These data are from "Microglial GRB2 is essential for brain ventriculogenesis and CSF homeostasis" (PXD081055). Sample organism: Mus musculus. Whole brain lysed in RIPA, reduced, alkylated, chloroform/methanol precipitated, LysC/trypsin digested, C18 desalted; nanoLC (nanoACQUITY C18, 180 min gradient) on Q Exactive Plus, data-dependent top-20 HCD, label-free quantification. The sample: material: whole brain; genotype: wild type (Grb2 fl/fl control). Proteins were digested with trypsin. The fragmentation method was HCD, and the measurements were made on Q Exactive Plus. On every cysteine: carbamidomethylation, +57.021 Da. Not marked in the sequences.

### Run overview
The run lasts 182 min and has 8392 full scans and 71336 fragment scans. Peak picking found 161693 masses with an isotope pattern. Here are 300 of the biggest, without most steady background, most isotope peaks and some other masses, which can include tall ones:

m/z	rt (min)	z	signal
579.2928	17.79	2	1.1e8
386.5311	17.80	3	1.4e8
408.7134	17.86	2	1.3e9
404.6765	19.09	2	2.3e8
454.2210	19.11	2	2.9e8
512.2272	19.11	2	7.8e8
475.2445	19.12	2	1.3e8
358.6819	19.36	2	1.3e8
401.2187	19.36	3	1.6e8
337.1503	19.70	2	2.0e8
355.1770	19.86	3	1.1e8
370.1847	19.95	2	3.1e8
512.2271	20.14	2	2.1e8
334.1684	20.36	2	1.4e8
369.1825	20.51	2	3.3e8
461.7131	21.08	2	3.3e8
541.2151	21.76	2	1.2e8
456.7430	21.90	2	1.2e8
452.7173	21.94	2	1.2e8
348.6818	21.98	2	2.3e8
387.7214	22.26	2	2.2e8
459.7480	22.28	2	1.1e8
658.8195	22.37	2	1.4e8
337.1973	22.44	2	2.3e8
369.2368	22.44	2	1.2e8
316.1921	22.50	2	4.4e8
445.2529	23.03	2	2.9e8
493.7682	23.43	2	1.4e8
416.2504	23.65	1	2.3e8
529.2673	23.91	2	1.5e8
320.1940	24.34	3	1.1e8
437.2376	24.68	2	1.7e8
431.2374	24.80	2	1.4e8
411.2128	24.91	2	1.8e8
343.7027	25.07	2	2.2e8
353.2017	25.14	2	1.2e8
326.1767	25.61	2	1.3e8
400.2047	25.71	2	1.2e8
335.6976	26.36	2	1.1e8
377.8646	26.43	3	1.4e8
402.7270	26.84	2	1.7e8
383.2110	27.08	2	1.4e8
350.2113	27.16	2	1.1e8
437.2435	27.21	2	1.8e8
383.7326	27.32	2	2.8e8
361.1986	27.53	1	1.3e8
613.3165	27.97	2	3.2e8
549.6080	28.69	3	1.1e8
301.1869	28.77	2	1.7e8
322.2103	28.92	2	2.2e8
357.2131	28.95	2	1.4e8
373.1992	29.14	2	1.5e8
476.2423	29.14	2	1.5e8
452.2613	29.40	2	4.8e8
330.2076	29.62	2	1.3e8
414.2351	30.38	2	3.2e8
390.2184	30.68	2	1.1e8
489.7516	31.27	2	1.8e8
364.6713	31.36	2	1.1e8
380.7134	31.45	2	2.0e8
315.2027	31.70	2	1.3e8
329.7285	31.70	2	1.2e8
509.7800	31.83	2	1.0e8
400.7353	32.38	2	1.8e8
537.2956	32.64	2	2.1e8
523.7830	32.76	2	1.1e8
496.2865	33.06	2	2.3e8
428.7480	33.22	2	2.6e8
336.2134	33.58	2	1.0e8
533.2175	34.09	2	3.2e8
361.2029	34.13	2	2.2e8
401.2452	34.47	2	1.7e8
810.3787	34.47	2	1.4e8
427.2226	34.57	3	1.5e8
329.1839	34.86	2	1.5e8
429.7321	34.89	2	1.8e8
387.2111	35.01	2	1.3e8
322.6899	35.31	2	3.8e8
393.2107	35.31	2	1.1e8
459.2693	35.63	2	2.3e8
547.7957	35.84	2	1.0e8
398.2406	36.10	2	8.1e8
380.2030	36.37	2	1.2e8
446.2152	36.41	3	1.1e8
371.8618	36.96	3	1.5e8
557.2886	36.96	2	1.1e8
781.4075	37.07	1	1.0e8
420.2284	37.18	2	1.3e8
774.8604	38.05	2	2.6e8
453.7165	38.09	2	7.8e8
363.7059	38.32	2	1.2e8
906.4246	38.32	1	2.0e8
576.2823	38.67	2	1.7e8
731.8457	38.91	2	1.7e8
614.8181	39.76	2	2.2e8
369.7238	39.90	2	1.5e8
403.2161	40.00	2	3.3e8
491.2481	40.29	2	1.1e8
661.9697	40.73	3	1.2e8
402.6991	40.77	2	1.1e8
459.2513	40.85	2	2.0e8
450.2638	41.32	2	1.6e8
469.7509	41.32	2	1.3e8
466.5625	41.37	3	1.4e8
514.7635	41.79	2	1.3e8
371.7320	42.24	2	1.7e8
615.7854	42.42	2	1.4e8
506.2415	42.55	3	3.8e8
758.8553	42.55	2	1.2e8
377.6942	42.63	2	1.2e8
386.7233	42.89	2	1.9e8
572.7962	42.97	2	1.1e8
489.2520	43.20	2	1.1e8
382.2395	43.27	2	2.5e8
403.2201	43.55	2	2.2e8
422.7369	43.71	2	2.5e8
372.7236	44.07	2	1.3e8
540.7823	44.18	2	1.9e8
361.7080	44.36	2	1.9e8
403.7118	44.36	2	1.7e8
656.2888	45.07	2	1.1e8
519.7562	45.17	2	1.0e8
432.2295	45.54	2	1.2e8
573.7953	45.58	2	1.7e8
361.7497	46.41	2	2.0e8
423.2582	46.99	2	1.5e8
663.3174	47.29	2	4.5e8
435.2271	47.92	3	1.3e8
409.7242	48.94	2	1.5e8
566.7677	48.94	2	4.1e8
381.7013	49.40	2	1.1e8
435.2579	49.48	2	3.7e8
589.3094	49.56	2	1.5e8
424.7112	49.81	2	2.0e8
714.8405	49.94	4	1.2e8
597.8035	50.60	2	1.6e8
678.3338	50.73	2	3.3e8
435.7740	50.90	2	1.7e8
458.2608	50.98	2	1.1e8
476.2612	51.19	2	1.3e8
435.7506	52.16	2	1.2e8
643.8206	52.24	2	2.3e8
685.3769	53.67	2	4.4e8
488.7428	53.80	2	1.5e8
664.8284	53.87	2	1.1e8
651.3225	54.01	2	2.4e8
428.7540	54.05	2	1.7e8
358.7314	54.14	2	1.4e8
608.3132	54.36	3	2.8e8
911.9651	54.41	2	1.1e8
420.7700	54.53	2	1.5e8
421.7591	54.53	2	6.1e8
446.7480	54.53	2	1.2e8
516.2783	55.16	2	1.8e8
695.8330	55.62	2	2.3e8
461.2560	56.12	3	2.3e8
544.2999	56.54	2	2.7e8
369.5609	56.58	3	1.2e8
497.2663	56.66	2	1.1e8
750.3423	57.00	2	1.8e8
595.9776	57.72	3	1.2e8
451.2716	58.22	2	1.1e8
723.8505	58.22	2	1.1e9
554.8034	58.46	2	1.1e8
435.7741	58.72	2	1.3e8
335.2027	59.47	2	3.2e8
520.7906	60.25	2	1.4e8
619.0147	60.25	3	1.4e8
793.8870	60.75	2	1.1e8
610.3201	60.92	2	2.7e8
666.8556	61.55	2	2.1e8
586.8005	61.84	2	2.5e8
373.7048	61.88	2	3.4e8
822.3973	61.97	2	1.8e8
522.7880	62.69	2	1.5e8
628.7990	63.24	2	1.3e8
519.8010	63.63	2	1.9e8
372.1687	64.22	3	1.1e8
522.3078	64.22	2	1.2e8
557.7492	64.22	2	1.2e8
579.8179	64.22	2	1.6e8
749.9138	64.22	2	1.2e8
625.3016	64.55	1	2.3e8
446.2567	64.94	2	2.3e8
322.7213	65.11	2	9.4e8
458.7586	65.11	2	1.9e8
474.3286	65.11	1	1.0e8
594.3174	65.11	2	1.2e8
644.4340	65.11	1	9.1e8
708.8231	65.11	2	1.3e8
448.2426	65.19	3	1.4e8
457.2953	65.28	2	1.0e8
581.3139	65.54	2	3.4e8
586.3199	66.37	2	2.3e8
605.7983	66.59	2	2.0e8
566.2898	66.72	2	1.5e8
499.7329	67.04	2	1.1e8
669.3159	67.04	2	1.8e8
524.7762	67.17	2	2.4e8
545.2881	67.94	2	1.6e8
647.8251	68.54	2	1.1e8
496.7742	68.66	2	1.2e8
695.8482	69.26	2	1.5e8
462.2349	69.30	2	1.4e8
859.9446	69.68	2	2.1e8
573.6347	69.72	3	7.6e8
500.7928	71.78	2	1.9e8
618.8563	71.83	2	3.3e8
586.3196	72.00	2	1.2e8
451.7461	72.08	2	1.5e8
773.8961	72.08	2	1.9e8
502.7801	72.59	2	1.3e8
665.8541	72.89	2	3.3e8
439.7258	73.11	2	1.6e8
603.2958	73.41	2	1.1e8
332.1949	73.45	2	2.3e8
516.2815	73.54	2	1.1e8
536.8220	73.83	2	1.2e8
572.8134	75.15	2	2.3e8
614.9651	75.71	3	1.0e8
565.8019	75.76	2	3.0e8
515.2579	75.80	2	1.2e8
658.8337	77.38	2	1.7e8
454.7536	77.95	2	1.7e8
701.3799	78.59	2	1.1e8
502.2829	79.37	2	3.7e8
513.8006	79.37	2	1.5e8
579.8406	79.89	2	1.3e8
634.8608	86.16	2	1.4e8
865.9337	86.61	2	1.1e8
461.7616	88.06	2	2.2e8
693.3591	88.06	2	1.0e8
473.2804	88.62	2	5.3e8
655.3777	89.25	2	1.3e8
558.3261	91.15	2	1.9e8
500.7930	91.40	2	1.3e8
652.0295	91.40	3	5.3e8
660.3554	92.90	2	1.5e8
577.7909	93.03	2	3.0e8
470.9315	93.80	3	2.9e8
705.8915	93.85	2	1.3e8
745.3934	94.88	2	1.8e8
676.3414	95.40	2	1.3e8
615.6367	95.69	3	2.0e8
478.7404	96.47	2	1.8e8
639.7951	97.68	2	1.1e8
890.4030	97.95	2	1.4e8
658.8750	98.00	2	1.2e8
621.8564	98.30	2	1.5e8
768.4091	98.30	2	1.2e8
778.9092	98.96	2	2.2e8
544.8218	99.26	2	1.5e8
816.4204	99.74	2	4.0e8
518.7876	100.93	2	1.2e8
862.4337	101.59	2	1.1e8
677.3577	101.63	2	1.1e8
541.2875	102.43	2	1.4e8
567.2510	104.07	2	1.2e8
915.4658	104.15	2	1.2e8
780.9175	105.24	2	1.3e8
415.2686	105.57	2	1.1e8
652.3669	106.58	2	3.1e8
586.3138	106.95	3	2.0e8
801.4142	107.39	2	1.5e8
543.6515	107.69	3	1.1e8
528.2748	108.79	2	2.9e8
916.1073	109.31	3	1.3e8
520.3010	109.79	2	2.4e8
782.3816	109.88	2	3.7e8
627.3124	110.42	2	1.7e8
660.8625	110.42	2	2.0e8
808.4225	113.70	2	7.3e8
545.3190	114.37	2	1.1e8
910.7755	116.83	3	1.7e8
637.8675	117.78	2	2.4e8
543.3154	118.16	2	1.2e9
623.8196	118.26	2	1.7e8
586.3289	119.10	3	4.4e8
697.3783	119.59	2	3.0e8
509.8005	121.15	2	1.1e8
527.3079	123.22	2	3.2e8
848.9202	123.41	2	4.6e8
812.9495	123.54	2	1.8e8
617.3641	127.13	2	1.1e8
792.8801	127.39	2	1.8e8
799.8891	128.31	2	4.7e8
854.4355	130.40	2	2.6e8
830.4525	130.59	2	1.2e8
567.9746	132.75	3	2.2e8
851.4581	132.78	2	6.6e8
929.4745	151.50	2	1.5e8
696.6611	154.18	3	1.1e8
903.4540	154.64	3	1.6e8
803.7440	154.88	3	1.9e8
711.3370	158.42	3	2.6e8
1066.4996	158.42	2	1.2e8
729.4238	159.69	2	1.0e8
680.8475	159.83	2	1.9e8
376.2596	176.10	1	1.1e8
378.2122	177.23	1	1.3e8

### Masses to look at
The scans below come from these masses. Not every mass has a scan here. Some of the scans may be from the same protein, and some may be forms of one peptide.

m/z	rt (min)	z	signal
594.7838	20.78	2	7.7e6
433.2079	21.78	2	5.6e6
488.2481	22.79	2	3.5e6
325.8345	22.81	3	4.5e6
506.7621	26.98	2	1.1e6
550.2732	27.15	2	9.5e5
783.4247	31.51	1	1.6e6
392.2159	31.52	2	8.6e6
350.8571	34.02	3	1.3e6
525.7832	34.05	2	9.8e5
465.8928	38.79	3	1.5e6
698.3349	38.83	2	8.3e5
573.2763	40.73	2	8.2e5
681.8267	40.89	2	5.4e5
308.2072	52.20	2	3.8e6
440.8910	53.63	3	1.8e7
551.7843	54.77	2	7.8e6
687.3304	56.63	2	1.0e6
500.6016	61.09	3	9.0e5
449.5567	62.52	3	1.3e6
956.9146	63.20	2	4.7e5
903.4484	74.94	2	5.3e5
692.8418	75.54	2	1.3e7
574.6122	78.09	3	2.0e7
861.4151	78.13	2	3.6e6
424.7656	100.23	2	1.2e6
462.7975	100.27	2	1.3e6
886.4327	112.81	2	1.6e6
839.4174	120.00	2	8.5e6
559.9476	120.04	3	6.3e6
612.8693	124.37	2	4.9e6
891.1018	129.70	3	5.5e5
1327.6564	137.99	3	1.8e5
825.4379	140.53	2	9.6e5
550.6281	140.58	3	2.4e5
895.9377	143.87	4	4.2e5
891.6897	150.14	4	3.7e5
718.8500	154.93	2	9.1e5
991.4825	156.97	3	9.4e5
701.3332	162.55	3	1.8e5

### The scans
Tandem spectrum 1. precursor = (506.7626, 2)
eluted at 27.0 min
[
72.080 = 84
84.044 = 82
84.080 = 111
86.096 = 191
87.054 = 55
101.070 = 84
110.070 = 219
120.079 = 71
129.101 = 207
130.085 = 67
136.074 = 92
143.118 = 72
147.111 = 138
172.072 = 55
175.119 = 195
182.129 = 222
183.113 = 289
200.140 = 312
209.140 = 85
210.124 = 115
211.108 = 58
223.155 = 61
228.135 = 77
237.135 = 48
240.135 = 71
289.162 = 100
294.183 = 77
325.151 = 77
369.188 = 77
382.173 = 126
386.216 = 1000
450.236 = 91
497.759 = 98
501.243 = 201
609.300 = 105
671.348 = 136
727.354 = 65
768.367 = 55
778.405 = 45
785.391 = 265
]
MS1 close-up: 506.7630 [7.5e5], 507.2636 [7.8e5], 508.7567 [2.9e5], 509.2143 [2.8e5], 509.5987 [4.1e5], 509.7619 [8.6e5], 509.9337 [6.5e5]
Proposed peptide: QVNGIDPNR
Est. probability: 0.99
Lower-ranked matches: n/a
Fragment ions:
imm V 72.08
imm Q-NH3 84.04
imm L/I 86.10
imm N 87.05
a1 101.07
int. NG 172.07
y1 175.12
a2 200.14
b2-H2O 210.12
b2-NH3 211.11
b2 228.14
y2 289.16
b3-NH3 325.15
y3-NH3 369.19
b4-NH3 382.17
y3 386.22
p-H2O 2+ 497.76
y4 501.24
b6-H2O 609.30
y6 671.35
y7-NH3 768.37
y7 785.39

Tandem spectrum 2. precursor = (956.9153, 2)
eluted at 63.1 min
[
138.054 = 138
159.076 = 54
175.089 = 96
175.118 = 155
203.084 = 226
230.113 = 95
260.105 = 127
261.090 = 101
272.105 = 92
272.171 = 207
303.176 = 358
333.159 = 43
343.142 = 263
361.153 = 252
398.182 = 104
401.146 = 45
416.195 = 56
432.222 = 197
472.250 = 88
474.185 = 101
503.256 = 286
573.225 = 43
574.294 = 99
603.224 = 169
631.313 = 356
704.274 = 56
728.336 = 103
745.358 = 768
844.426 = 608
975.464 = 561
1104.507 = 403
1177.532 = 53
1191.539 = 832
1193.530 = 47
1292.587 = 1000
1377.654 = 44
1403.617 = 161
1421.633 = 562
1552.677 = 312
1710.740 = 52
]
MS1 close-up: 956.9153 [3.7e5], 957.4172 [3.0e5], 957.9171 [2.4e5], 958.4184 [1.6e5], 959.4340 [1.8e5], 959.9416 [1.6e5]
Proposed peptide: MAGTMETSEMVNGAAEQR
Est. probability: 0.99
Lower-ranked matches: n/a
Fragment ions:
int. GT 159.08
a2 175.09
y1 175.12
b2 203.08
int. AGT 230.11
b3 260.11
int. ME 261.09
y2 303.18
a4 333.16
b4-H2O 343.14
b4 361.15
y3 432.22
b5-H2O 474.19
y4 503.26
y5 574.29
b6-H2O 603.22
y6 631.31
b7-H2O 704.27
y7-NH3 728.34
y7 745.36
y8 844.43
y9 975.46
y10 1104.51
y11 1191.54
y12 1292.59
y13-H2O 1403.62
y13 1421.63
y14 1552.68
y16 1710.74

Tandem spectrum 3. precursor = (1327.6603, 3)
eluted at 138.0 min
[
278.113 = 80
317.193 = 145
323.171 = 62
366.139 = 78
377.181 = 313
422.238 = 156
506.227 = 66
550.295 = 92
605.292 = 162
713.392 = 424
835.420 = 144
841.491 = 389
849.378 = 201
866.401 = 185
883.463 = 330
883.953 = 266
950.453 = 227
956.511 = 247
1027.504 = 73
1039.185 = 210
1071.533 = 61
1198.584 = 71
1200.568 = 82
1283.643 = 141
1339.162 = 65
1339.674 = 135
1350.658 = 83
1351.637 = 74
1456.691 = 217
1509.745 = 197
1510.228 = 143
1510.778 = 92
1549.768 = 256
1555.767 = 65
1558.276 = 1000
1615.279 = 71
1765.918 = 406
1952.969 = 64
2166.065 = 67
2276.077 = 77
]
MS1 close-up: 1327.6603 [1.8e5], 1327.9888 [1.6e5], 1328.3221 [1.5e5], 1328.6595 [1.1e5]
Proposed peptide: VYNLDFNPPQVQGIDDITGEPLVQQEDDKPEAVAAR
Est. probability: 0.90
Lower-ranked matches: n/a
Fragment ions:
int. YN 278.11
y3 317.19
int. PPQ 323.17
b3 377.18
int. PPQV 422.24
int. YNLD 506.23
int. PPQVQ 550.30
b5 605.29
y7 713.39
y8 841.49
b7-NH3 849.38
b7 866.40
y16 2+ 883.46
y9 956.51
y10 1071.53
y22 2+ 1198.58
y11 1200.57
y24 2+ 1283.64
y25-NH3 2+ 1339.16
y25-NH3 2+ M+1 1339.67
y13 1456.69
y28 2+ 1509.75
y29-NH3 2+ 1549.77
y14 1555.77
y29 2+ 1558.28
y30 2+ 1615.28
y16 1765.92
y20 2166.07

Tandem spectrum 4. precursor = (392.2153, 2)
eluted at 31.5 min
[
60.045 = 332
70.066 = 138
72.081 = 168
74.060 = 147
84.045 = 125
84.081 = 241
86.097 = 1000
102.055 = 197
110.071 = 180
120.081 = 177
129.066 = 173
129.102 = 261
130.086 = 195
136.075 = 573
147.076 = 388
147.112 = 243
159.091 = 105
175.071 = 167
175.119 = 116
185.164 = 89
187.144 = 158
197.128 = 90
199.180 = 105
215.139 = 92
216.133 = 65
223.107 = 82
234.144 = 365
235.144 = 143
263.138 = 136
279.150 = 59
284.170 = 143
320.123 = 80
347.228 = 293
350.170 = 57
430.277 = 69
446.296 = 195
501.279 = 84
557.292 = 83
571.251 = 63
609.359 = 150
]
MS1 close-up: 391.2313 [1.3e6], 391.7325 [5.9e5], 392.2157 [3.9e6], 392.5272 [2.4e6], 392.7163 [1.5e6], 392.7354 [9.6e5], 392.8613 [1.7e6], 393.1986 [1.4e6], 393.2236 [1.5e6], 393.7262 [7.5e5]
Proposed peptide: SSYVLSK
Est. probability: 0.99
Lower-ranked matches: n/a
Fragment ions:
a1 60.05
imm V 72.08
imm K-NH3 84.08
imm L/I 86.10
y1-H2O 129.10
y1-NH3 130.09
imm Y 136.08
a2 147.08
y1 147.11
b2 175.07
y4-NH3 2+ 215.14
y2-H2O 216.13
y2 234.14
int. YV-CO 235.14
int. YV 263.14
b3-H2O 320.12
y3 347.23
int. SYV 350.17
y4 446.30
y5 609.36

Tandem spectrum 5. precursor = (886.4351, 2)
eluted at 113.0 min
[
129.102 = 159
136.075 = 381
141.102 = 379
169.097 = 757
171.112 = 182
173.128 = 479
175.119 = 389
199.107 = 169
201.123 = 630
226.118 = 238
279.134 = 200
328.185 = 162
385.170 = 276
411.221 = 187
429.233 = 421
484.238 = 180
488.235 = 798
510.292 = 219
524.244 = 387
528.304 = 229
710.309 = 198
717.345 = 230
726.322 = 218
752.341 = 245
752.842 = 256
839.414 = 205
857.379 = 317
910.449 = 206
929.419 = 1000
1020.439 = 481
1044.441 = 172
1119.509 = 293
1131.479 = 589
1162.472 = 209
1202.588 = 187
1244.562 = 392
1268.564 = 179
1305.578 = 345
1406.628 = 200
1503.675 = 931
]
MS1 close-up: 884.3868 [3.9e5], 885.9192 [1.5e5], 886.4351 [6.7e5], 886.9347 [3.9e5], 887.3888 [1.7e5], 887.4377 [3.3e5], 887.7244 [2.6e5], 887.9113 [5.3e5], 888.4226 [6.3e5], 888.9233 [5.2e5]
Proposed peptide: SLLDVISDPDAGTPEDK
Est. probability: 0.99
Lower-ranked matches: n/a
Fragment ions:
y1-H2O 129.10
a2 173.13
b2 201.12
int. LDV 328.19
int. GTPE 385.17
b4-H2O 411.22
b4 429.23
y4 488.24
b5-H2O 510.29
b5 528.30
y7 717.35
y9 929.42
y10 1044.44
y11 1131.48
y12 1244.56

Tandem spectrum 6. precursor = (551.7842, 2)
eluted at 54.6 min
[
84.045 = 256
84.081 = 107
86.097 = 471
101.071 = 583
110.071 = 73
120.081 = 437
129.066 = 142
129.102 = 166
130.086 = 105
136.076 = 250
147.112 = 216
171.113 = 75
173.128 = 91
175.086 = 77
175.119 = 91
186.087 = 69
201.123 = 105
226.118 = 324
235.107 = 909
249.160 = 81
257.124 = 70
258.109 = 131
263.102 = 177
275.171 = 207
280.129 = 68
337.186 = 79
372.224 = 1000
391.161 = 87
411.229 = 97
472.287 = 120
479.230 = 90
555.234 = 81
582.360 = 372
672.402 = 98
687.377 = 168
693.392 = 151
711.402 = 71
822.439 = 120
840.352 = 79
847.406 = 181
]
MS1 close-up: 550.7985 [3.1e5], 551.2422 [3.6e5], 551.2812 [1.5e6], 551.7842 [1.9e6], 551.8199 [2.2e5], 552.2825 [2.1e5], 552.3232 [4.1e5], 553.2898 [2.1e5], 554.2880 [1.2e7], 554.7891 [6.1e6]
Proposed peptide: DFQEPLPQK picked at isotope +1
Est. probability: 0.90
Lower-ranked matches: n/a
Fragment ions:
imm E-H2O 84.05
imm K-NH3 84.08
imm L/I 86.10
imm Q 101.07
imm F 120.08
y1-H2O 129.10
y1-NH3 130.09
y1 147.11
int. PQ 226.12
a2 235.11
int. QE 258.11
b2 263.10
y2 275.17
y3 372.22
b3 391.16
y7-H2O 2+ 411.23
y5 582.36
y6-H2O 693.39
y6 711.40
y7-NH3 822.44

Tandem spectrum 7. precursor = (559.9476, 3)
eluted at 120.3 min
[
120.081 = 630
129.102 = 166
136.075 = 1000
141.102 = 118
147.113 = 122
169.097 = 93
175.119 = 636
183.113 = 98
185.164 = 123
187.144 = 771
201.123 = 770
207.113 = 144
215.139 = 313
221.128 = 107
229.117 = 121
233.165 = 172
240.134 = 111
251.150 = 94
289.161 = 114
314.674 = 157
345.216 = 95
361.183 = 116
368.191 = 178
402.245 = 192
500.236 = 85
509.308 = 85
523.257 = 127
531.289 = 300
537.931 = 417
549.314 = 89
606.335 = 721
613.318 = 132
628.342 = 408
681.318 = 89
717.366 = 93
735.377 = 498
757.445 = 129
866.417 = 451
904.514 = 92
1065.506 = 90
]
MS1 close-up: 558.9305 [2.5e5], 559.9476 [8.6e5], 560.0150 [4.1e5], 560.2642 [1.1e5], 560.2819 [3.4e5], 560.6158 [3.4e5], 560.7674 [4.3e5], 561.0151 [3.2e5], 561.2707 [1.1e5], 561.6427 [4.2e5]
Proposed peptide: TLETPAAQMEGFLNR
Est. probability: 0.99
Lower-ranked matches: n/a
Fragment ions:
imm F 120.08
int. PA-CO 141.10
int. PA 169.10
y1 175.12
a2 187.14
b2 215.14
int. PAA 240.13
y2 289.16
y6 2+ 368.19
y3 402.25
y4 549.31
y5 606.34
b6 613.32
y6-H2O 717.37
y6 735.38
y7 866.42
y9 1065.51

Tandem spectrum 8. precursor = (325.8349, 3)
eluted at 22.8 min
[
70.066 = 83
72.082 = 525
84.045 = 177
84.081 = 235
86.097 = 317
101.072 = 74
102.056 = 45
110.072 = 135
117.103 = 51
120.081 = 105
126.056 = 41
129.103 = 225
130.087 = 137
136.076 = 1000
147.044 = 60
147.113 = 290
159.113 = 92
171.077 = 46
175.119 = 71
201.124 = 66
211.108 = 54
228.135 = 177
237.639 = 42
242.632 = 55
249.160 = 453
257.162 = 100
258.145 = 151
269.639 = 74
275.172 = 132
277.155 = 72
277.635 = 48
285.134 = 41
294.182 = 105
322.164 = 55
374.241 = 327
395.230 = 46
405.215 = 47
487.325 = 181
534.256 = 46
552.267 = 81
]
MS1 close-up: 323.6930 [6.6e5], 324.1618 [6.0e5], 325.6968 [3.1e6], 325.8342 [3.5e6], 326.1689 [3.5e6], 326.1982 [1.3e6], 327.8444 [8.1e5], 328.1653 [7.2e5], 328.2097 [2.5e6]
Proposed peptide: QSVEHFTK
Est. probability: 0.85
Lower-ranked matches: something else (confidence 0.15)
Fragment ions:
imm V 72.08
imm E-H2O 84.05
imm K-NH3 84.08
a1 101.07
imm E 102.06
imm H 110.07
imm F 120.08
y1-H2O 129.10
y1-NH3 130.09
y1 147.11
y5-H2O 2+ 322.16
y3 395.23

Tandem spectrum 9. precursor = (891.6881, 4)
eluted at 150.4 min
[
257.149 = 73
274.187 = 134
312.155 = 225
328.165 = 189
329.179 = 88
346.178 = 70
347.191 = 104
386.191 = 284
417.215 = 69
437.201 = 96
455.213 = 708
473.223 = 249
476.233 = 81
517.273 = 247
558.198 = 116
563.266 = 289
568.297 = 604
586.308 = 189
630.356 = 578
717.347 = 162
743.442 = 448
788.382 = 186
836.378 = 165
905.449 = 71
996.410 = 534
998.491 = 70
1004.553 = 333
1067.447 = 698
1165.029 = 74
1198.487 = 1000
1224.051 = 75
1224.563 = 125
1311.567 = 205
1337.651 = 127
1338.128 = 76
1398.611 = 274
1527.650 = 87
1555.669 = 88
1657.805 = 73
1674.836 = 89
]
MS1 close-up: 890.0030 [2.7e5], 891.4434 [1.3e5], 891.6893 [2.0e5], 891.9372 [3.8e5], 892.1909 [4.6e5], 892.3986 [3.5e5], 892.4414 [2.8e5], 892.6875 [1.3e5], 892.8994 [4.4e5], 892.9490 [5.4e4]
Proposed peptide: MTIAGTTDTPTDVTHHPIPSEEDINFILNEVR
Est. probability: 0.90
Lower-ranked matches: n/a
Fragment ions:
y2 274.19
b3-H2O 328.17
b3 346.18
b4 417.22
int. THHP 473.22
y4 517.27
y5 630.36
y6 743.44
y8 1004.55
b23 2+ 1224.05
y14-NH3 1657.81
y14 1674.84

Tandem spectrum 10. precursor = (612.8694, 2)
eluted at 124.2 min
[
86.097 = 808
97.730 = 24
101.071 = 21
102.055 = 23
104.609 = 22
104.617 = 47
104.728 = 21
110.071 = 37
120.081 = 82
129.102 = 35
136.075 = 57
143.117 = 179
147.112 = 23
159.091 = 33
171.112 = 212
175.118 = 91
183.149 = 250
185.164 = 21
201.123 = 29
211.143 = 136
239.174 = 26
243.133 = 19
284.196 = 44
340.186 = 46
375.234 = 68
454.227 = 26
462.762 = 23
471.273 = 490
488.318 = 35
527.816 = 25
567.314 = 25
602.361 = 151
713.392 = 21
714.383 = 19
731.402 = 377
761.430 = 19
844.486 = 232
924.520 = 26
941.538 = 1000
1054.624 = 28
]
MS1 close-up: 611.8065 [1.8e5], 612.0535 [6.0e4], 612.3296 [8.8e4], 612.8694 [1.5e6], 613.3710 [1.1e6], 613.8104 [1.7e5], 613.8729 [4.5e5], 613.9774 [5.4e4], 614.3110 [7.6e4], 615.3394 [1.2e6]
Proposed peptide: GIIPLENLSIR
Est. probability: 0.99
Lower-ranked matches: n/a
Fragment ions:
imm L/I 86.10
imm E 102.06
a2 143.12
b2 171.11
y1 175.12
int. IP-CO 183.15
int. LS 201.12
int. IP 211.14
int. LE 243.13
b3 284.20
int. PLE 340.19
y3 375.23
int. PLEN 454.23
y8-NH3 2+ 462.76
y8 2+ 471.27
y4 488.32
y9 2+ 527.82
int. PLENL 567.31
y5 602.36
y6-H2O 713.39
y6-NH3 714.38
y6 731.40
y7 844.49
y8-NH3 924.52
y8 941.54
y9 1054.62

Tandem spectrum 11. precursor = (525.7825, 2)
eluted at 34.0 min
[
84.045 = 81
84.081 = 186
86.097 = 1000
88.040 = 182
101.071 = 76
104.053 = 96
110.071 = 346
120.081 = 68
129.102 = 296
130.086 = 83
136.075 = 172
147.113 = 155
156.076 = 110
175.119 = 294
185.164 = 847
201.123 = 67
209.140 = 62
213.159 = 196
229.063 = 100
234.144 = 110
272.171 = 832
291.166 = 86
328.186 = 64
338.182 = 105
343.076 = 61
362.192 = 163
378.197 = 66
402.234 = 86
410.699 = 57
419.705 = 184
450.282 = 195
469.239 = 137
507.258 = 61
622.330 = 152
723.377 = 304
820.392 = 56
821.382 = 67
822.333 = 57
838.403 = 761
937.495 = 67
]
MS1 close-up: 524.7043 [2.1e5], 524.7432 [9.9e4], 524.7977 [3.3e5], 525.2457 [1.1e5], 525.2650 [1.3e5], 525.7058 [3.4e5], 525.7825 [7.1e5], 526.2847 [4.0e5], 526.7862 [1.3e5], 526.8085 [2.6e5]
Proposed peptide: LVDTGDKFR
Est. probability: 0.99
Lower-ranked matches: n/a
Fragment ions:
imm K-NH3 84.08
imm L/I 86.10
imm D 88.04
imm F 120.08
y1 175.12
a2 185.16
b2 213.16
b3 328.19
y6 2+ 362.19
y7-H2O 2+ 410.70
y7 2+ 419.71
y3 450.28
y8 2+ 469.24
y5 622.33
y6 723.38
y7-H2O 820.39
y7-NH3 821.38
y7 838.40

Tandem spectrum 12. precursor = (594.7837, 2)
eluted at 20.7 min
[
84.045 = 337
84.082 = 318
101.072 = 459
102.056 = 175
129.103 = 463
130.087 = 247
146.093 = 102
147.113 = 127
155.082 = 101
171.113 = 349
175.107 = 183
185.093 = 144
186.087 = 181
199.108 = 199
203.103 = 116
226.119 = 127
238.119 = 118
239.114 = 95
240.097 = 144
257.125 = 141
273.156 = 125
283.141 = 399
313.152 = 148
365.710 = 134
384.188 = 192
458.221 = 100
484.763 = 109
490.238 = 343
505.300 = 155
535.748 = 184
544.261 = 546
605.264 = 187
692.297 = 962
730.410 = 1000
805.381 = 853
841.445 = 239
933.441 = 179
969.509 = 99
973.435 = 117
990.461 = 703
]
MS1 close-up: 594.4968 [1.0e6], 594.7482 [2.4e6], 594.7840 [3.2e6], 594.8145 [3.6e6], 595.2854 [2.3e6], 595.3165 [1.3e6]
Proposed peptide: TPGQLSDNNSR
Est. probability: 0.99
Lower-ranked matches: n/a
Fragment ions:
imm Q-NH3 84.05
imm Q 101.07
int. PG 155.08
a2 171.11
int. GQ 186.09
b2 199.11
b3-H2O 238.12
int. PGQ 283.14
b4 384.19
y8-H2O 2+ 458.22
y4 490.24
y10-NH3 2+ 535.75
y10 2+ 544.26
y5 605.26
y6 692.30
y7 805.38
y8 933.44
y9-NH3 973.44
y9 990.46

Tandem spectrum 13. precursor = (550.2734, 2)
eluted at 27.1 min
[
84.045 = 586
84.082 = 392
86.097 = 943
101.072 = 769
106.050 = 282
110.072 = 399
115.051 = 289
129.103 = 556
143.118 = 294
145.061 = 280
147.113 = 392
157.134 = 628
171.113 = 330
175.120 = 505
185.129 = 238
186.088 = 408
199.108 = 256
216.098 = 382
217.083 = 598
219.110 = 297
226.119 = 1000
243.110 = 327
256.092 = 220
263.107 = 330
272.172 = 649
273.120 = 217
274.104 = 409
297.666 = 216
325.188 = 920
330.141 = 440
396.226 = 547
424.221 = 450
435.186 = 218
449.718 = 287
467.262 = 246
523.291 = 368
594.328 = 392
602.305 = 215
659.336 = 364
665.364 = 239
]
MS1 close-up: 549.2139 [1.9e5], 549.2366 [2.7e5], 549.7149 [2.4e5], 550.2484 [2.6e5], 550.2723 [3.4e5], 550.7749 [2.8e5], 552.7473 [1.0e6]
Proposed peptide: PTPQVAASGGQS
Est. probability: 0.99
Lower-ranked matches: n/a
Fragment ions:
imm Q-NH3 84.05
imm Q 101.07
y1 106.05
a2 171.11
b2 199.11
y2-H2O 216.10
y2-NH3 217.08
int. GGQ 243.11
y3-H2O 273.12
y3-NH3 274.10
int. PQV 325.19
y4-H2O 330.14
a4 396.23
b4 424.22
y5 435.19
int. PQVAA 467.26
b5 523.29
b6 594.33
b7 665.36

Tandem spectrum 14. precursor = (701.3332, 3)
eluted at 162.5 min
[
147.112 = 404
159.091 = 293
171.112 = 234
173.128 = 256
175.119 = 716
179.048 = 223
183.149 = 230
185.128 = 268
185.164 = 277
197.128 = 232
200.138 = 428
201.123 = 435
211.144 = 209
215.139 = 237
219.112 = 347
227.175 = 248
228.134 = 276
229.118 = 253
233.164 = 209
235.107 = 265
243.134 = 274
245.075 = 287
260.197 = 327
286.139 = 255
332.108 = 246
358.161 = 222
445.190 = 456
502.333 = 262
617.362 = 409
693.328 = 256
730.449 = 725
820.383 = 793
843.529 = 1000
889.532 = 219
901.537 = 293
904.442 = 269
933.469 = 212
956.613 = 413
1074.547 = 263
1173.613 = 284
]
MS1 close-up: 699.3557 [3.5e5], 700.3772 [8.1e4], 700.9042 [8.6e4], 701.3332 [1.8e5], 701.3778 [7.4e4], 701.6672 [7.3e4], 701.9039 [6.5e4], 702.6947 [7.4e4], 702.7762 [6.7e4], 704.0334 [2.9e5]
Proposed peptide: LAQCGVMFDFLDCVADLK
Est. probability: 0.90
Lower-ranked matches: n/a
Fragment ions:
y1 147.11
b2 185.13
y2 260.20
y7 820.38
y8 933.47

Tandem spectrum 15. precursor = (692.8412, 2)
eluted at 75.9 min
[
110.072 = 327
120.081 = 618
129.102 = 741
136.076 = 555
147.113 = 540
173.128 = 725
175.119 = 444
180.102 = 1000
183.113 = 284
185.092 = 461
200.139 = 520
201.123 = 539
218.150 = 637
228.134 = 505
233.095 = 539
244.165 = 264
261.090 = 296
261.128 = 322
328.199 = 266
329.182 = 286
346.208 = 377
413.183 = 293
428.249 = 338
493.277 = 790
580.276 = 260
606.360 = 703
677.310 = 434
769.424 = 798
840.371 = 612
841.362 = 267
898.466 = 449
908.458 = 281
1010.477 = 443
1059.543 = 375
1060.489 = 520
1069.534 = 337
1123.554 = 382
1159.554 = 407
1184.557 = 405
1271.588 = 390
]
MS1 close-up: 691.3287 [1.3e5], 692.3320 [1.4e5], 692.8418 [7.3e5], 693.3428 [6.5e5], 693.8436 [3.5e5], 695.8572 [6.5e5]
Proposed peptide: LSDGNEYLFQAK
Est. probability: 0.99
Lower-ranked matches: n/a
Fragment ions:
imm F 120.08
y1-H2O 129.10
imm Y 136.08
y1 147.11
a2 173.13
b2-H2O 183.11
y2-H2O 200.14
b2 201.12
y2 218.15
y3-H2O 328.20
y3-NH3 329.18
y3 346.21
y4 493.28
y5 606.36
y6 769.42
y7 898.47
y9 1069.53
y10 1184.56
y11 1271.59

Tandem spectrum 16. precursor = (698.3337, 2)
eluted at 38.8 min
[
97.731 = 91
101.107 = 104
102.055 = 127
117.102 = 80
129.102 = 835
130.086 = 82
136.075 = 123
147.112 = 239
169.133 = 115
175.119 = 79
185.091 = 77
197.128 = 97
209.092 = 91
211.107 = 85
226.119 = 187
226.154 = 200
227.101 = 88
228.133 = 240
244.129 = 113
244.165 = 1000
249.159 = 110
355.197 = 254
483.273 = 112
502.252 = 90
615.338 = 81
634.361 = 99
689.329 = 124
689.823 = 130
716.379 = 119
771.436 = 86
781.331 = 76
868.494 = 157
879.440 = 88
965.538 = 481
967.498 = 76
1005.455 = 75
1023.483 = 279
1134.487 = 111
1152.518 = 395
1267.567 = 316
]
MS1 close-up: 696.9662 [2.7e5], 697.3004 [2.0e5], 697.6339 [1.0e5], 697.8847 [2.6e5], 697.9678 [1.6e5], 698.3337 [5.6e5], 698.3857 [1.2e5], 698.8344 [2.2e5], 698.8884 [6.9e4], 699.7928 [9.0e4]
Proposed peptide: KDEGSYTLEEPK
Est. probability: 0.99
Lower-ranked matches: n/a
Fragment ions:
a1 101.11
imm E 102.06
y1-H2O 129.10
y1-NH3 130.09
imm Y 136.08
y1 147.11
b2-H2O 226.12
y2-H2O 226.15
b2-NH3 227.10
b2 244.13
y2 244.17
y3-H2O 355.20
y4 502.25
y5 615.34
p-H2O 2+ 689.33
p-NH3 2+ 689.82
y6 716.38
b7 781.33
y7 879.44
b9-H2O 1005.46
b9 1023.48
b10-H2O 1134.49
b10 1152.52
y11 1267.57

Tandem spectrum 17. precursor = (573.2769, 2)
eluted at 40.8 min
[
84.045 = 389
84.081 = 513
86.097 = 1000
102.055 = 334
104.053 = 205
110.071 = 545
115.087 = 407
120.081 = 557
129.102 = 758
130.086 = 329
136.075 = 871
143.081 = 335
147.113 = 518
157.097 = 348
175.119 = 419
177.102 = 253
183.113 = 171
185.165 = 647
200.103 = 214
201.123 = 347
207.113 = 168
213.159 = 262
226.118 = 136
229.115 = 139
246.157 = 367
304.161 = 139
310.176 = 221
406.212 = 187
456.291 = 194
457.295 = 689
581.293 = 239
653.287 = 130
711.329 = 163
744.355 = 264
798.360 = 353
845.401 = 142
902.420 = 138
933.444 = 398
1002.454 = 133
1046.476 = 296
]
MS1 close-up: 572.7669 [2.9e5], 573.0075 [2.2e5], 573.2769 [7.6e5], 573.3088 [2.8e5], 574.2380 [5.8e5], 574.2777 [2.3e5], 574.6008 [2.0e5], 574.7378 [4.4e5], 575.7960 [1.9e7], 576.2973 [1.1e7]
Proposed peptide: VGSGTYGDVYK
Est. probability: 0.99
Lower-ranked matches: n/a
Fragment ions:
imm K-NH3 84.08
a2 129.10
y1-NH3 130.09
imm Y 136.08
y1 147.11
b2 157.10
b3-H2O 226.12
y2 310.18
y5 581.29
y6 744.36
y7 845.40
y8 902.42
y10 1046.48

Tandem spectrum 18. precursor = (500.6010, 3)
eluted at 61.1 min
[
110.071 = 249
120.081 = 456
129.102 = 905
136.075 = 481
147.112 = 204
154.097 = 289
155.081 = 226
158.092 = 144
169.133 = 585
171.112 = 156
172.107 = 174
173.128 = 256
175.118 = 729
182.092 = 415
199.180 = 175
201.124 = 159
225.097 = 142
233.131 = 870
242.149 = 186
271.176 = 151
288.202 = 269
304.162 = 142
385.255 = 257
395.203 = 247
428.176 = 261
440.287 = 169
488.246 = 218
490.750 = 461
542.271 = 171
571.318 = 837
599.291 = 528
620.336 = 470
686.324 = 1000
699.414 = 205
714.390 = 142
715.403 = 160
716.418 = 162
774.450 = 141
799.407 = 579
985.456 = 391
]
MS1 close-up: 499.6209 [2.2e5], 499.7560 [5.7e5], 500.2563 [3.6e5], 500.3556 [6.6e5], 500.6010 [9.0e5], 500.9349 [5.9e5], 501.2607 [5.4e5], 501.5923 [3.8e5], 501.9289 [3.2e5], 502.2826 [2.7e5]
Proposed peptide: M(ox)IPTNDLKPGELR
Est. probability: 0.99
Lower-ranked matches: n/a
Fragment ions:
y1-NH3 158.09
y1 175.12
a2 233.13
y2-NH3 271.18
y2 288.20
int. PTND 428.18
y5 571.32
y11 2+ 620.34
y6 699.41

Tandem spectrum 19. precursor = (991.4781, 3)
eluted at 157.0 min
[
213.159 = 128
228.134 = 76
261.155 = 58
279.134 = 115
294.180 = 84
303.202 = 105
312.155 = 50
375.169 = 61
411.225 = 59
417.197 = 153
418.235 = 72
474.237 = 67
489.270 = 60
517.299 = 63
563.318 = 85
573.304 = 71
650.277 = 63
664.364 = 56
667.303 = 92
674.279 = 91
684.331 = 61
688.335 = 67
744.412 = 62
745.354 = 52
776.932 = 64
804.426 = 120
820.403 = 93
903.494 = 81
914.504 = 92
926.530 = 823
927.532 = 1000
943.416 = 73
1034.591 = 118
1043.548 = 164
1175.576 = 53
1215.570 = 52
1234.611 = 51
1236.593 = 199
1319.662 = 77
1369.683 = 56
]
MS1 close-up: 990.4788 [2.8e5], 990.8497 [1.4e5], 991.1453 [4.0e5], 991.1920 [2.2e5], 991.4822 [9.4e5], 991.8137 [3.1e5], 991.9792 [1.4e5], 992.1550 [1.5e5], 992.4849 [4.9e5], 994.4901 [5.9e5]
Proposed peptide: VLESIN(deam)VQM(ox)DENTLHEILCEVDLNK
Est. probability: 0.20
Lower-ranked matches: VLESINVQM(ox)DEN(deam)TLHEILCEVDLNK (confidence 0.20); VLESINVQM(ox)DENTLHEILCEVDLNK picked at isotope +1 (confidence 0.15); something else (confidence 0.45)
Fragment ions, assuming the first:
b2 213.16
y2 261.16
b4-H2O 411.23
y4 489.27
y10-NH3 1215.57
y11 1369.68

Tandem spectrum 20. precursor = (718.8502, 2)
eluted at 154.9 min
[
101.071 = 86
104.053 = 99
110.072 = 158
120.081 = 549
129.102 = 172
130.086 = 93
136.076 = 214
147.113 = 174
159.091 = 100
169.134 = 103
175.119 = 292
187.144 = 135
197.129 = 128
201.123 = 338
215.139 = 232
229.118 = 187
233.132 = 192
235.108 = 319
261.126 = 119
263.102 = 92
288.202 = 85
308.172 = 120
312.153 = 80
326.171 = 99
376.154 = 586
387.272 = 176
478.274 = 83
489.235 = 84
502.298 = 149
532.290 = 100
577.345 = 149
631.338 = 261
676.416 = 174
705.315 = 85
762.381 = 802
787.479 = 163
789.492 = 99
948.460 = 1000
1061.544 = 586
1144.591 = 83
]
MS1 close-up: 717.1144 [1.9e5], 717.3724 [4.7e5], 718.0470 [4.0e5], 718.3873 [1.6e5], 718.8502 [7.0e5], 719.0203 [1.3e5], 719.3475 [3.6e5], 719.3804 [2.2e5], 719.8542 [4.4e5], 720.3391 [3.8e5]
Proposed peptide: DLM(ox)LWMEDVIR
Est. probability: 0.99
Lower-ranked matches: n/a
Fragment ions:
imm M 104.05
imm W 159.09
y1 175.12
a2 201.12
b2 229.12
int. LM(ox)-CO 233.13
int. LM(ox) 261.13
y2 288.20
b3-CH4SO 312.15
b3 376.15
y3 387.27
b4 489.24
y4 502.30
y5 631.34
y6 762.38
y7 948.46
y8 1061.54

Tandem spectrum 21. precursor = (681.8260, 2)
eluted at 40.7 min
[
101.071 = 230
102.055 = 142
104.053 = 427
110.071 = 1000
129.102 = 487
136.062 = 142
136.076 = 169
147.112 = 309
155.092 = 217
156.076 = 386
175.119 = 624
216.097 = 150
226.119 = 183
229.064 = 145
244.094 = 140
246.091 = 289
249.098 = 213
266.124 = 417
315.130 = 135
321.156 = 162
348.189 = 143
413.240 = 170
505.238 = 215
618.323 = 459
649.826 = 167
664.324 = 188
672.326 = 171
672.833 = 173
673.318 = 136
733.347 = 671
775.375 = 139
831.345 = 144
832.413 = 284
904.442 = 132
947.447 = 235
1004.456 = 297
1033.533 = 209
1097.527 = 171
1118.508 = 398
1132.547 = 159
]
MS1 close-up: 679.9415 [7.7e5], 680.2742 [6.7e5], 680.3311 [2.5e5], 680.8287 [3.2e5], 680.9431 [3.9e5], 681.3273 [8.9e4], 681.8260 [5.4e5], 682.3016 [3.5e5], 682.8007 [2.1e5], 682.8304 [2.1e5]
Proposed peptide: HQAFM(ox)AELASNK
Est. probability: 0.90
Lower-ranked matches: n/a
Fragment ions:
imm Q 101.07
imm E 102.06
imm M 104.05
imm H 110.07
y1-H2O 129.10
y1 147.11
b2-NH3 249.10
b2 266.12
y3 348.19
y9-NH3 2+ 505.24
p-CH4SO 2+ 649.83
p-NH3 2+ 673.32
b7 831.35
y10-CH4SO 1033.53
y10 1097.53

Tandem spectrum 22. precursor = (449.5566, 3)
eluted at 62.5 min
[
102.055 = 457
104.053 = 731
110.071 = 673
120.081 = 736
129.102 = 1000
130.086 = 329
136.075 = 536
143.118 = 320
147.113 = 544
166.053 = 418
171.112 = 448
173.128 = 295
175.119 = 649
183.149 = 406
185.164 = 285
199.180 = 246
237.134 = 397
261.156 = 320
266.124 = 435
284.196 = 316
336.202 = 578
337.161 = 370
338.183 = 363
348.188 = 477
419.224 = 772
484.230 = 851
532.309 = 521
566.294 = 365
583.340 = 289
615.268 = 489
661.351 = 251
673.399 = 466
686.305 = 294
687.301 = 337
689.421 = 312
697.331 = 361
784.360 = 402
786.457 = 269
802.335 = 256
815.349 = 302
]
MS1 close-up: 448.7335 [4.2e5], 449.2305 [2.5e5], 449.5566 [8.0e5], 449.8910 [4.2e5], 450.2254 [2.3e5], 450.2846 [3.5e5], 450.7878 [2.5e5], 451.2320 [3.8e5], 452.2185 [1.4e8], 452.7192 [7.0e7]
Compared with scan 21, this peptide measures about 15.99 Da lighter. Shared peaks include that scan's b2, y1 and y3. Moved by the same mass: scan 21's b7 to 815.35.
Proposed peptide: HQAFMAELASNK
Est. probability: 0.99
Lower-ranked matches: n/a
Fragment ions:
imm E 102.06
imm M 104.05
imm H 110.07
imm F 120.08
y1-H2O 129.10
y1-NH3 130.09
y1 147.11
y2 261.16
b2 266.12
b3 337.16
y3 348.19
y4 419.22
b4 484.23
y5 532.31
b5 615.27
y6 661.35
b6 686.31
b7 815.35

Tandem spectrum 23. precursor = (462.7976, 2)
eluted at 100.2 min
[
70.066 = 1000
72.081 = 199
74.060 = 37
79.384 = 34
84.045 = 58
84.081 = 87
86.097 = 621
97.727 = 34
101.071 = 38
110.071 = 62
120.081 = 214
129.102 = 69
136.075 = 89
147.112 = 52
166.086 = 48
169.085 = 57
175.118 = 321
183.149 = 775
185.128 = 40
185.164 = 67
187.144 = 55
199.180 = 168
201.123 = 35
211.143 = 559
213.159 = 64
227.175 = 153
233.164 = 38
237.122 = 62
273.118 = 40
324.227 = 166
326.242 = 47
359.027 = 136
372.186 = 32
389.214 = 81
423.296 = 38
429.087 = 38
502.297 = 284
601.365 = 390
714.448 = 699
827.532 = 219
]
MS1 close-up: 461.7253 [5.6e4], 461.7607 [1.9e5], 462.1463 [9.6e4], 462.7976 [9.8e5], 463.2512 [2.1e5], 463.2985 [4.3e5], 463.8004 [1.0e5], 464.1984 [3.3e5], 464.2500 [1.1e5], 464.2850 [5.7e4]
Proposed peptide: PLLVLVDR
Est. probability: 0.99
Lower-ranked matches: n/a
Fragment ions:
imm P 70.07
imm V 72.08
imm L/I 86.10
y1 175.12
a2 183.15
int. LV-CO 185.16
int. LL-CO 199.18
b2 211.14
int. LV 213.16
int. LL 227.18
y2-NH3 273.12
b3 324.23
int. LLV 326.24
y3-NH3 372.19
y3 389.21
b4 423.30
y4 502.30
y5 601.37
y6 714.45
y7 827.53

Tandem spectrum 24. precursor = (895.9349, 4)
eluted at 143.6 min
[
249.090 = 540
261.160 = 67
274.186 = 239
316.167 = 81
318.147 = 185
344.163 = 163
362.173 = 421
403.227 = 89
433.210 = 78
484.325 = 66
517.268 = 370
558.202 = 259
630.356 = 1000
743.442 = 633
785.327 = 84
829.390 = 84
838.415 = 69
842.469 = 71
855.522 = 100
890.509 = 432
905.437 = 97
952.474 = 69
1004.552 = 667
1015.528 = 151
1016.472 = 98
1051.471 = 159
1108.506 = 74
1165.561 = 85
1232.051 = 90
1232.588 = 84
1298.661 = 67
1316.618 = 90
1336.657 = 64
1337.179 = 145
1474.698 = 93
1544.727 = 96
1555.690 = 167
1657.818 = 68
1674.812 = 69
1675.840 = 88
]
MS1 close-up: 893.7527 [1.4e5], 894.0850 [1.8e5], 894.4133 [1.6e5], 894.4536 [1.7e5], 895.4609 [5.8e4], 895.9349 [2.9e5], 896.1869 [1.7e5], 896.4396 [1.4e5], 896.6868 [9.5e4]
Proposed peptide: M(ox)TIAGTTDTPTDVTHHPIPSEEDINFILNEVR picked at isotope +1
Est. probability: 0.50
Lower-ranked matches: something else (confidence 0.50)
Fragment ions:
b2 249.09
int. FI 261.16
y2 274.19
b3-H2O 344.16
b3 362.17
y3 403.23
b4 433.21
y4 517.27
int. PSEED 558.20
y5 630.36
y6 743.44
y7 890.51
y8 1004.55
b23 2+ 1232.05
y23 2+ 1336.66
y14-NH3 1657.82
y14 1674.81

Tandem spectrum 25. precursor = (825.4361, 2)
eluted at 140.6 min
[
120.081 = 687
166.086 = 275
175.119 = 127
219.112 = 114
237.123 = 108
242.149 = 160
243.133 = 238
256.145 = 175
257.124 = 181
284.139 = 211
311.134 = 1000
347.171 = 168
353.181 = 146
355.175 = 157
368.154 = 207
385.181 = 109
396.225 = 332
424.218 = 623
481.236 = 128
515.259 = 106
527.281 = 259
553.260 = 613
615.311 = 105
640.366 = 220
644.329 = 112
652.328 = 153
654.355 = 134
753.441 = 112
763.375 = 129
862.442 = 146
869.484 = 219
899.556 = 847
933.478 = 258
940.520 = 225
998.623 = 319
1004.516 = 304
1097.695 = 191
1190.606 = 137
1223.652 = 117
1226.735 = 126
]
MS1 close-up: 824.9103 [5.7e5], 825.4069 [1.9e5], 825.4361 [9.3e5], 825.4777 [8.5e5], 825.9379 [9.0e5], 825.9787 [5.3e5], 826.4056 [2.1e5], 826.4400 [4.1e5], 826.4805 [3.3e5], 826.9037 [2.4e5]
Proposed peptide: FANSLVGVQQQLQAF
Est. probability: 0.85
Lower-ranked matches: something else (confidence 0.15)
Fragment ions:
imm F 120.08
y1 166.09
b2 219.11
y2 237.12
y3-H2O 347.17
b5-H2O 515.26
b6-NH3 615.31
y7 862.44

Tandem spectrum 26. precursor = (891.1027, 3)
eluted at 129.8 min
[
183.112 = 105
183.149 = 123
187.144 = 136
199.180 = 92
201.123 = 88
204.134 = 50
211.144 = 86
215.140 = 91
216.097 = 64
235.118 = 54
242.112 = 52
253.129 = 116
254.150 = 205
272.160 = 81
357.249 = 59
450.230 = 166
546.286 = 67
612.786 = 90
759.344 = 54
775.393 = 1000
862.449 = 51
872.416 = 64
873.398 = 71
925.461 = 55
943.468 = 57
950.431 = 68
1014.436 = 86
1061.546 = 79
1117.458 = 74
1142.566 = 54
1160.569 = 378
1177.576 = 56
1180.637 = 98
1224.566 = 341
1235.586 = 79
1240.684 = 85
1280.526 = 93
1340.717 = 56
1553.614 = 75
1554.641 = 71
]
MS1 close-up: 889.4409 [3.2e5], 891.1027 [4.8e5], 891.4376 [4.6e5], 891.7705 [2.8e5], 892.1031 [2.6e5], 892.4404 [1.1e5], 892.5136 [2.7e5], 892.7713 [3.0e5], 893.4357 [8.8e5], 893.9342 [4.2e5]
Proposed peptide: TIIDNTDLGYEVLPINTQYEGM(ox)R
Est. probability: 0.60
Lower-ranked matches: something else (confidence 0.40)
Fragment ions:
a2 187.14
b2 215.14
y10 2+ 612.79
b9-H2O 925.46
b9 943.47
y8-CH4SO 950.43
y8 1014.44
y10-CH4SO 1160.57
y10 1224.57
b11 1235.59

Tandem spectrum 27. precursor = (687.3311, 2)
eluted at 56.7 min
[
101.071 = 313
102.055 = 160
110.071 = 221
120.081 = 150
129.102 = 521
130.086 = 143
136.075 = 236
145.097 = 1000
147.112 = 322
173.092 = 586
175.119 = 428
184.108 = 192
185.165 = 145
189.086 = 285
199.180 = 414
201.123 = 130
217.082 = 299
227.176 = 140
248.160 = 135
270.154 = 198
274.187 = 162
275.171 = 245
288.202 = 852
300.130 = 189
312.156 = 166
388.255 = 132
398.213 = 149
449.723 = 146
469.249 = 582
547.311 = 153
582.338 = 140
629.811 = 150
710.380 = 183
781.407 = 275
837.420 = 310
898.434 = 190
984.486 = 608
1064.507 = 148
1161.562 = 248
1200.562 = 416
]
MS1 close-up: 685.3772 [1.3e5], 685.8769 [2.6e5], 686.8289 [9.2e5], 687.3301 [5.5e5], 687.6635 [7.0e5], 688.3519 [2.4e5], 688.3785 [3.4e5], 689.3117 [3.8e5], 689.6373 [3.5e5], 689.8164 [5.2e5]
Proposed peptide: NPPSSDELDGITK picked at isotope +1
Est. probability: 0.80
Lower-ranked matches: N(deam)PPSSDELDGITK (confidence 0.05); something else (confidence 0.15)
Fragment ions, assuming the first:
imm E 102.06
y1-H2O 129.10
y1-NH3 130.09
y1 147.11
a2 184.11
y2 248.16
y12 2+ 629.81
y10 1064.51
y11 1161.56

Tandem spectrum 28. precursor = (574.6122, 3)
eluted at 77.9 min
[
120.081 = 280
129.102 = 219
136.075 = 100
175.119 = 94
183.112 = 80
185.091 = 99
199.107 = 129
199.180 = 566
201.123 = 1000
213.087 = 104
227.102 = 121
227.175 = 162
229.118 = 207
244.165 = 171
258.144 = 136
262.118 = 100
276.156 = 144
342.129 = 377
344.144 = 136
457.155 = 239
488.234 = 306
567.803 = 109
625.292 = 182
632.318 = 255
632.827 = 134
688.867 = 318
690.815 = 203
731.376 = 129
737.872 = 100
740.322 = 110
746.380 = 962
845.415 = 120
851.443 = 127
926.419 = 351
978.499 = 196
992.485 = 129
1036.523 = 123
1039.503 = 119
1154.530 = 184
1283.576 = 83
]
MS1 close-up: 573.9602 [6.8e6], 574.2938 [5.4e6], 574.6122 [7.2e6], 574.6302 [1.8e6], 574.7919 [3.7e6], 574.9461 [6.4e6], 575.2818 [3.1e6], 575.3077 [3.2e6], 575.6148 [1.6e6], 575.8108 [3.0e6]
Proposed peptide: LLDPEDISVDHPDEK
Est. probability: 0.99
Lower-ranked matches: n/a
Fragment ions:
y1-H2O 129.10
a2 199.18
b2 227.18
y2-H2O 258.14
y2 276.16
int. DPE 342.13
int. DPED 457.16
y4 488.23
y5 625.29
y12 2+ 690.82
y6 740.32
y8 926.42
y9 1039.50
y10 1154.53
y11 1283.58

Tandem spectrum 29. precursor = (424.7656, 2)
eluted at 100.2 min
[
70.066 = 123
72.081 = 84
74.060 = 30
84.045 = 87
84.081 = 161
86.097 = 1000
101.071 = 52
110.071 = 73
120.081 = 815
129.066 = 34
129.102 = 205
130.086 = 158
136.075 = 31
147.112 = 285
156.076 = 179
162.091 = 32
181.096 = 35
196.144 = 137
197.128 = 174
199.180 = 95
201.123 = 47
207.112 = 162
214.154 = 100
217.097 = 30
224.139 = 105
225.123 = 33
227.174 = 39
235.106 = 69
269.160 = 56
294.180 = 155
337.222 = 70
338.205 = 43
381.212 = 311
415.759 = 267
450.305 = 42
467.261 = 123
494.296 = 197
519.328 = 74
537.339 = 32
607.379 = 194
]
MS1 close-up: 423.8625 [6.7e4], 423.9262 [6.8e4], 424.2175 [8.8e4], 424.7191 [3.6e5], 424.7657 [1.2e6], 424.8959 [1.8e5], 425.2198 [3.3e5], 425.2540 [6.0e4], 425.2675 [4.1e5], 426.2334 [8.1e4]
Proposed peptide: QLLLSFK
Est. probability: 0.95
Lower-ranked matches: n/a
Fragment ions:
imm Q-NH3 84.05
imm K-NH3 84.08
imm L/I 86.10
a1 101.07
imm F 120.08
y1-H2O 129.10
y1-NH3 130.09
y1 147.11
int. LL-CO 199.18
int. LS 201.12
int. SF-CO 207.11
a2 214.15
int. SF-H2O 217.10
b2-H2O 224.14
b2-NH3 225.12
int. LL 227.17
int. SF 235.11
y2 294.18
b3-H2O 337.22
b3-NH3 338.21
y3 381.21
p-H2O 2+ 415.76
b4-H2O 450.31
y4 494.30
b5-H2O 537.34
y5 607.38

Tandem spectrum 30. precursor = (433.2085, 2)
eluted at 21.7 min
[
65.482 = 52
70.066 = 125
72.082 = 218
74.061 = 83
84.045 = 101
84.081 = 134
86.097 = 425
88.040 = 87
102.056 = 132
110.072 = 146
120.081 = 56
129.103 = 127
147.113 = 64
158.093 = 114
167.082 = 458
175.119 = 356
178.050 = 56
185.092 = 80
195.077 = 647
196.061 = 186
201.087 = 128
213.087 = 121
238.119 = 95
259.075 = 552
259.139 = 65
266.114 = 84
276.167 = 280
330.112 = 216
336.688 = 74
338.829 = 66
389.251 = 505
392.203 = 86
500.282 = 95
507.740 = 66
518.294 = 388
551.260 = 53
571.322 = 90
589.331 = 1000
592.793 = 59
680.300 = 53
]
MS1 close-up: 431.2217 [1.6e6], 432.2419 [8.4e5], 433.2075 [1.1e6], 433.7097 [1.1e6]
Proposed peptide: EM(ox)AELTR
Est. probability: 0.99
Lower-ranked matches: n/a
Fragment ions:
imm T 74.06
imm E-H2O 84.05
imm L/I 86.10
a1 102.06
y1-NH3 158.09
y1 175.12
int. AE 201.09
b2-CH4SO 213.09
b2-H2O 259.08
y2-NH3 259.14
y2 276.17
b3-H2O 330.11
y3 389.25
y4-H2O 500.28
y4 518.29
y5-H2O 571.32
y5 589.33

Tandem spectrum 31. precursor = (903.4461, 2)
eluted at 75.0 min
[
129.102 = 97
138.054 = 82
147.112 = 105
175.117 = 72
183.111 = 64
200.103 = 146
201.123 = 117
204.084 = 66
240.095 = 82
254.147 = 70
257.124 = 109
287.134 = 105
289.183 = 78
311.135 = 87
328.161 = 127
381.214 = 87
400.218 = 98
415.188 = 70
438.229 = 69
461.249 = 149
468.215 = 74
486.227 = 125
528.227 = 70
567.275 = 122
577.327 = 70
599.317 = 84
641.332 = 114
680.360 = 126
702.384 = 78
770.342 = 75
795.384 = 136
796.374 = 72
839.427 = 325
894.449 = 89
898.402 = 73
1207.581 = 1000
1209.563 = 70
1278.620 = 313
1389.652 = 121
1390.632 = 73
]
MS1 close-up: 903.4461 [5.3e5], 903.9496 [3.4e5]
Proposed peptide: ISAQQAPSEVDLEQYK
Est. probability: 0.99
Lower-ranked matches: n/a
Fragment ions:
y1-H2O 129.10
y1 147.11
b2-H2O 183.11
int. AQ 200.10
b2 201.12
b3-H2O 254.15
int. QQ 257.12
int. SAQ 287.13
int. AQQ 328.16
b4 400.22
y3 438.23
int. PSEVD 528.23
y4 567.28
b6 599.32
y5 680.36
y6 795.38
y7 894.45
y10 1207.58
y11 1278.62
y12-NH3 1389.65

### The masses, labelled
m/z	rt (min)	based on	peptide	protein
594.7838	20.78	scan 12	TPGQLSDNNSR	Vps26b
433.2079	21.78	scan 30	EM(ox)AELTR	Sptbn1 (or a close relative)
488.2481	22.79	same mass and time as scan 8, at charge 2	QSVEHFTK	Bzw1
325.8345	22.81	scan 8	QSVEHFTK	Bzw1
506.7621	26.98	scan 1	QVNGIDPNR	Stxbp6
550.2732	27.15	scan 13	PTPQVAASGGQS	Ppp2r5b
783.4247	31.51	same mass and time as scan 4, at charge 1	SSYVLSK	Gpd2
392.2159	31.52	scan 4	SSYVLSK	Gpd2
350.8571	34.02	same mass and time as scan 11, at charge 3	LVDTGDKFR	Sptbn1
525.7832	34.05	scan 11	LVDTGDKFR	Sptbn1
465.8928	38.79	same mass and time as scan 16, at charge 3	KDEGSYTLEEPK	Sdc3
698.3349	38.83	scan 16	KDEGSYTLEEPK	Sdc3
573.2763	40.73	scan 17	VGSGTYGDVYK	Map4k5
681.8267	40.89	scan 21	HQAFM(ox)AELASNK	Sptbn1
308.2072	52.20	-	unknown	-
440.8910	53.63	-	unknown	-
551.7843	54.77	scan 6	DFQEPLPQK picked at isotope +1	-
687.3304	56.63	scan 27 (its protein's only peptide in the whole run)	NPPSSDELDGITK picked at isotope +1 (uncertain)	Cog5 (rests on one peptide)
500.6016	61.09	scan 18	M(ox)IPTNDLKPGELR	Mtco2
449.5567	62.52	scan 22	HQAFMAELASNK	Sptbn1
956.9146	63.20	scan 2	MAGTMETSEMVNGAAEQR	Sptbn1
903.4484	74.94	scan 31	ISAQQAPSEVDLEQYK	Scfd1
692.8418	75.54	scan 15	LSDGNEYLFQAK	Sptbn1
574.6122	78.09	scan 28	LLDPEDISVDHPDEK	Sptbn1
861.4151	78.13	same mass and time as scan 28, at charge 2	LLDPEDISVDHPDEK	Sptbn1
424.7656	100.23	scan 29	QLLLSFK	Eif4g2 (or a close relative)
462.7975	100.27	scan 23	PLLVLVDR	Scfd1
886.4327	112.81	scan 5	SLLDVISDPDAGTPEDK	Scfd1
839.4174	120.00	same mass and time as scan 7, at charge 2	TLETPAAQMEGFLNR	Sptbn1
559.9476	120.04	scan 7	TLETPAAQMEGFLNR	Sptbn1
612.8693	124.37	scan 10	GIIPLENLSIR	Cyth1 (or a close relative)
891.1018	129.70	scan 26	TIIDNTDLGYEVLPINTQYEGM(ox)R (uncertain)	Slc25a46, if the peptide is right
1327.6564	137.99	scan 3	VYNLDFNPPQVQGIDDITGEPLVQQEDDKPEAVAAR	Ak4
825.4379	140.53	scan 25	FANSLVGVQQQLQAF	Sptbn1
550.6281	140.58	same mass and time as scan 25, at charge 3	FANSLVGVQQQLQAF	Sptbn1
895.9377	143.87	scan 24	M(ox)TIAGTTDTPTDVTHHPIPSEEDINFILNEVR picked at isotope +1 (only a guess)	Gpd2, if the peptide is right
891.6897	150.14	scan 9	MTIAGTTDTPTDVTHHPIPSEEDINFILNEVR	Gpd2
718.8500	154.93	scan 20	DLM(ox)LWMEDVIR	Sptbn1
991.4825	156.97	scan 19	VLESIN(deam)VQM(ox)DENTLHEILCEVDLNK (only a guess)	Gpd2, if the peptide is right
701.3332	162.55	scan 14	LAQCGVMFDFLDCVADLK	Ppp2r5b

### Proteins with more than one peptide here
- Scans 2, 7, 11, 15, 20, 21, 22, 25, 28 and 30: 9 peptides of Spectrin beta chain, non-erythrocytic 1 (Sptbn1, Q62261). These scans cover residues 250-264, 330-344, 833-839, 1316-1327, 1907-1915, 1922-1932, 2140-2157, 2191-2205 and 2278-2289 of its 2363 residues. 1 of the peptides could also come from a close relative.
- Scans 4 and 9: 2 peptides of Glycerol-3-phosphate dehydrogenase, mitochondrial (Gpd2, Q64521). These scans cover residues 191-197 and 349-380 of its 727 residues. Scans 19 and 24 may belong here too.
- Scans 5, 23 and 31: 3 peptides of Sec1 family domain-containing protein 1 (Scfd1, Q8BRF7). These scans cover residues 253-260, 434-450 and 459-474 of its 639 residues.
- Scans 13 and 14: 2 peptides of Serine/threonine-protein phosphatase 2A 56 kDa regulatory subunit beta isoform (Ppp2r5b, Q6PD28). These scans cover residues 81-98 and 486-497 of its 497 residues.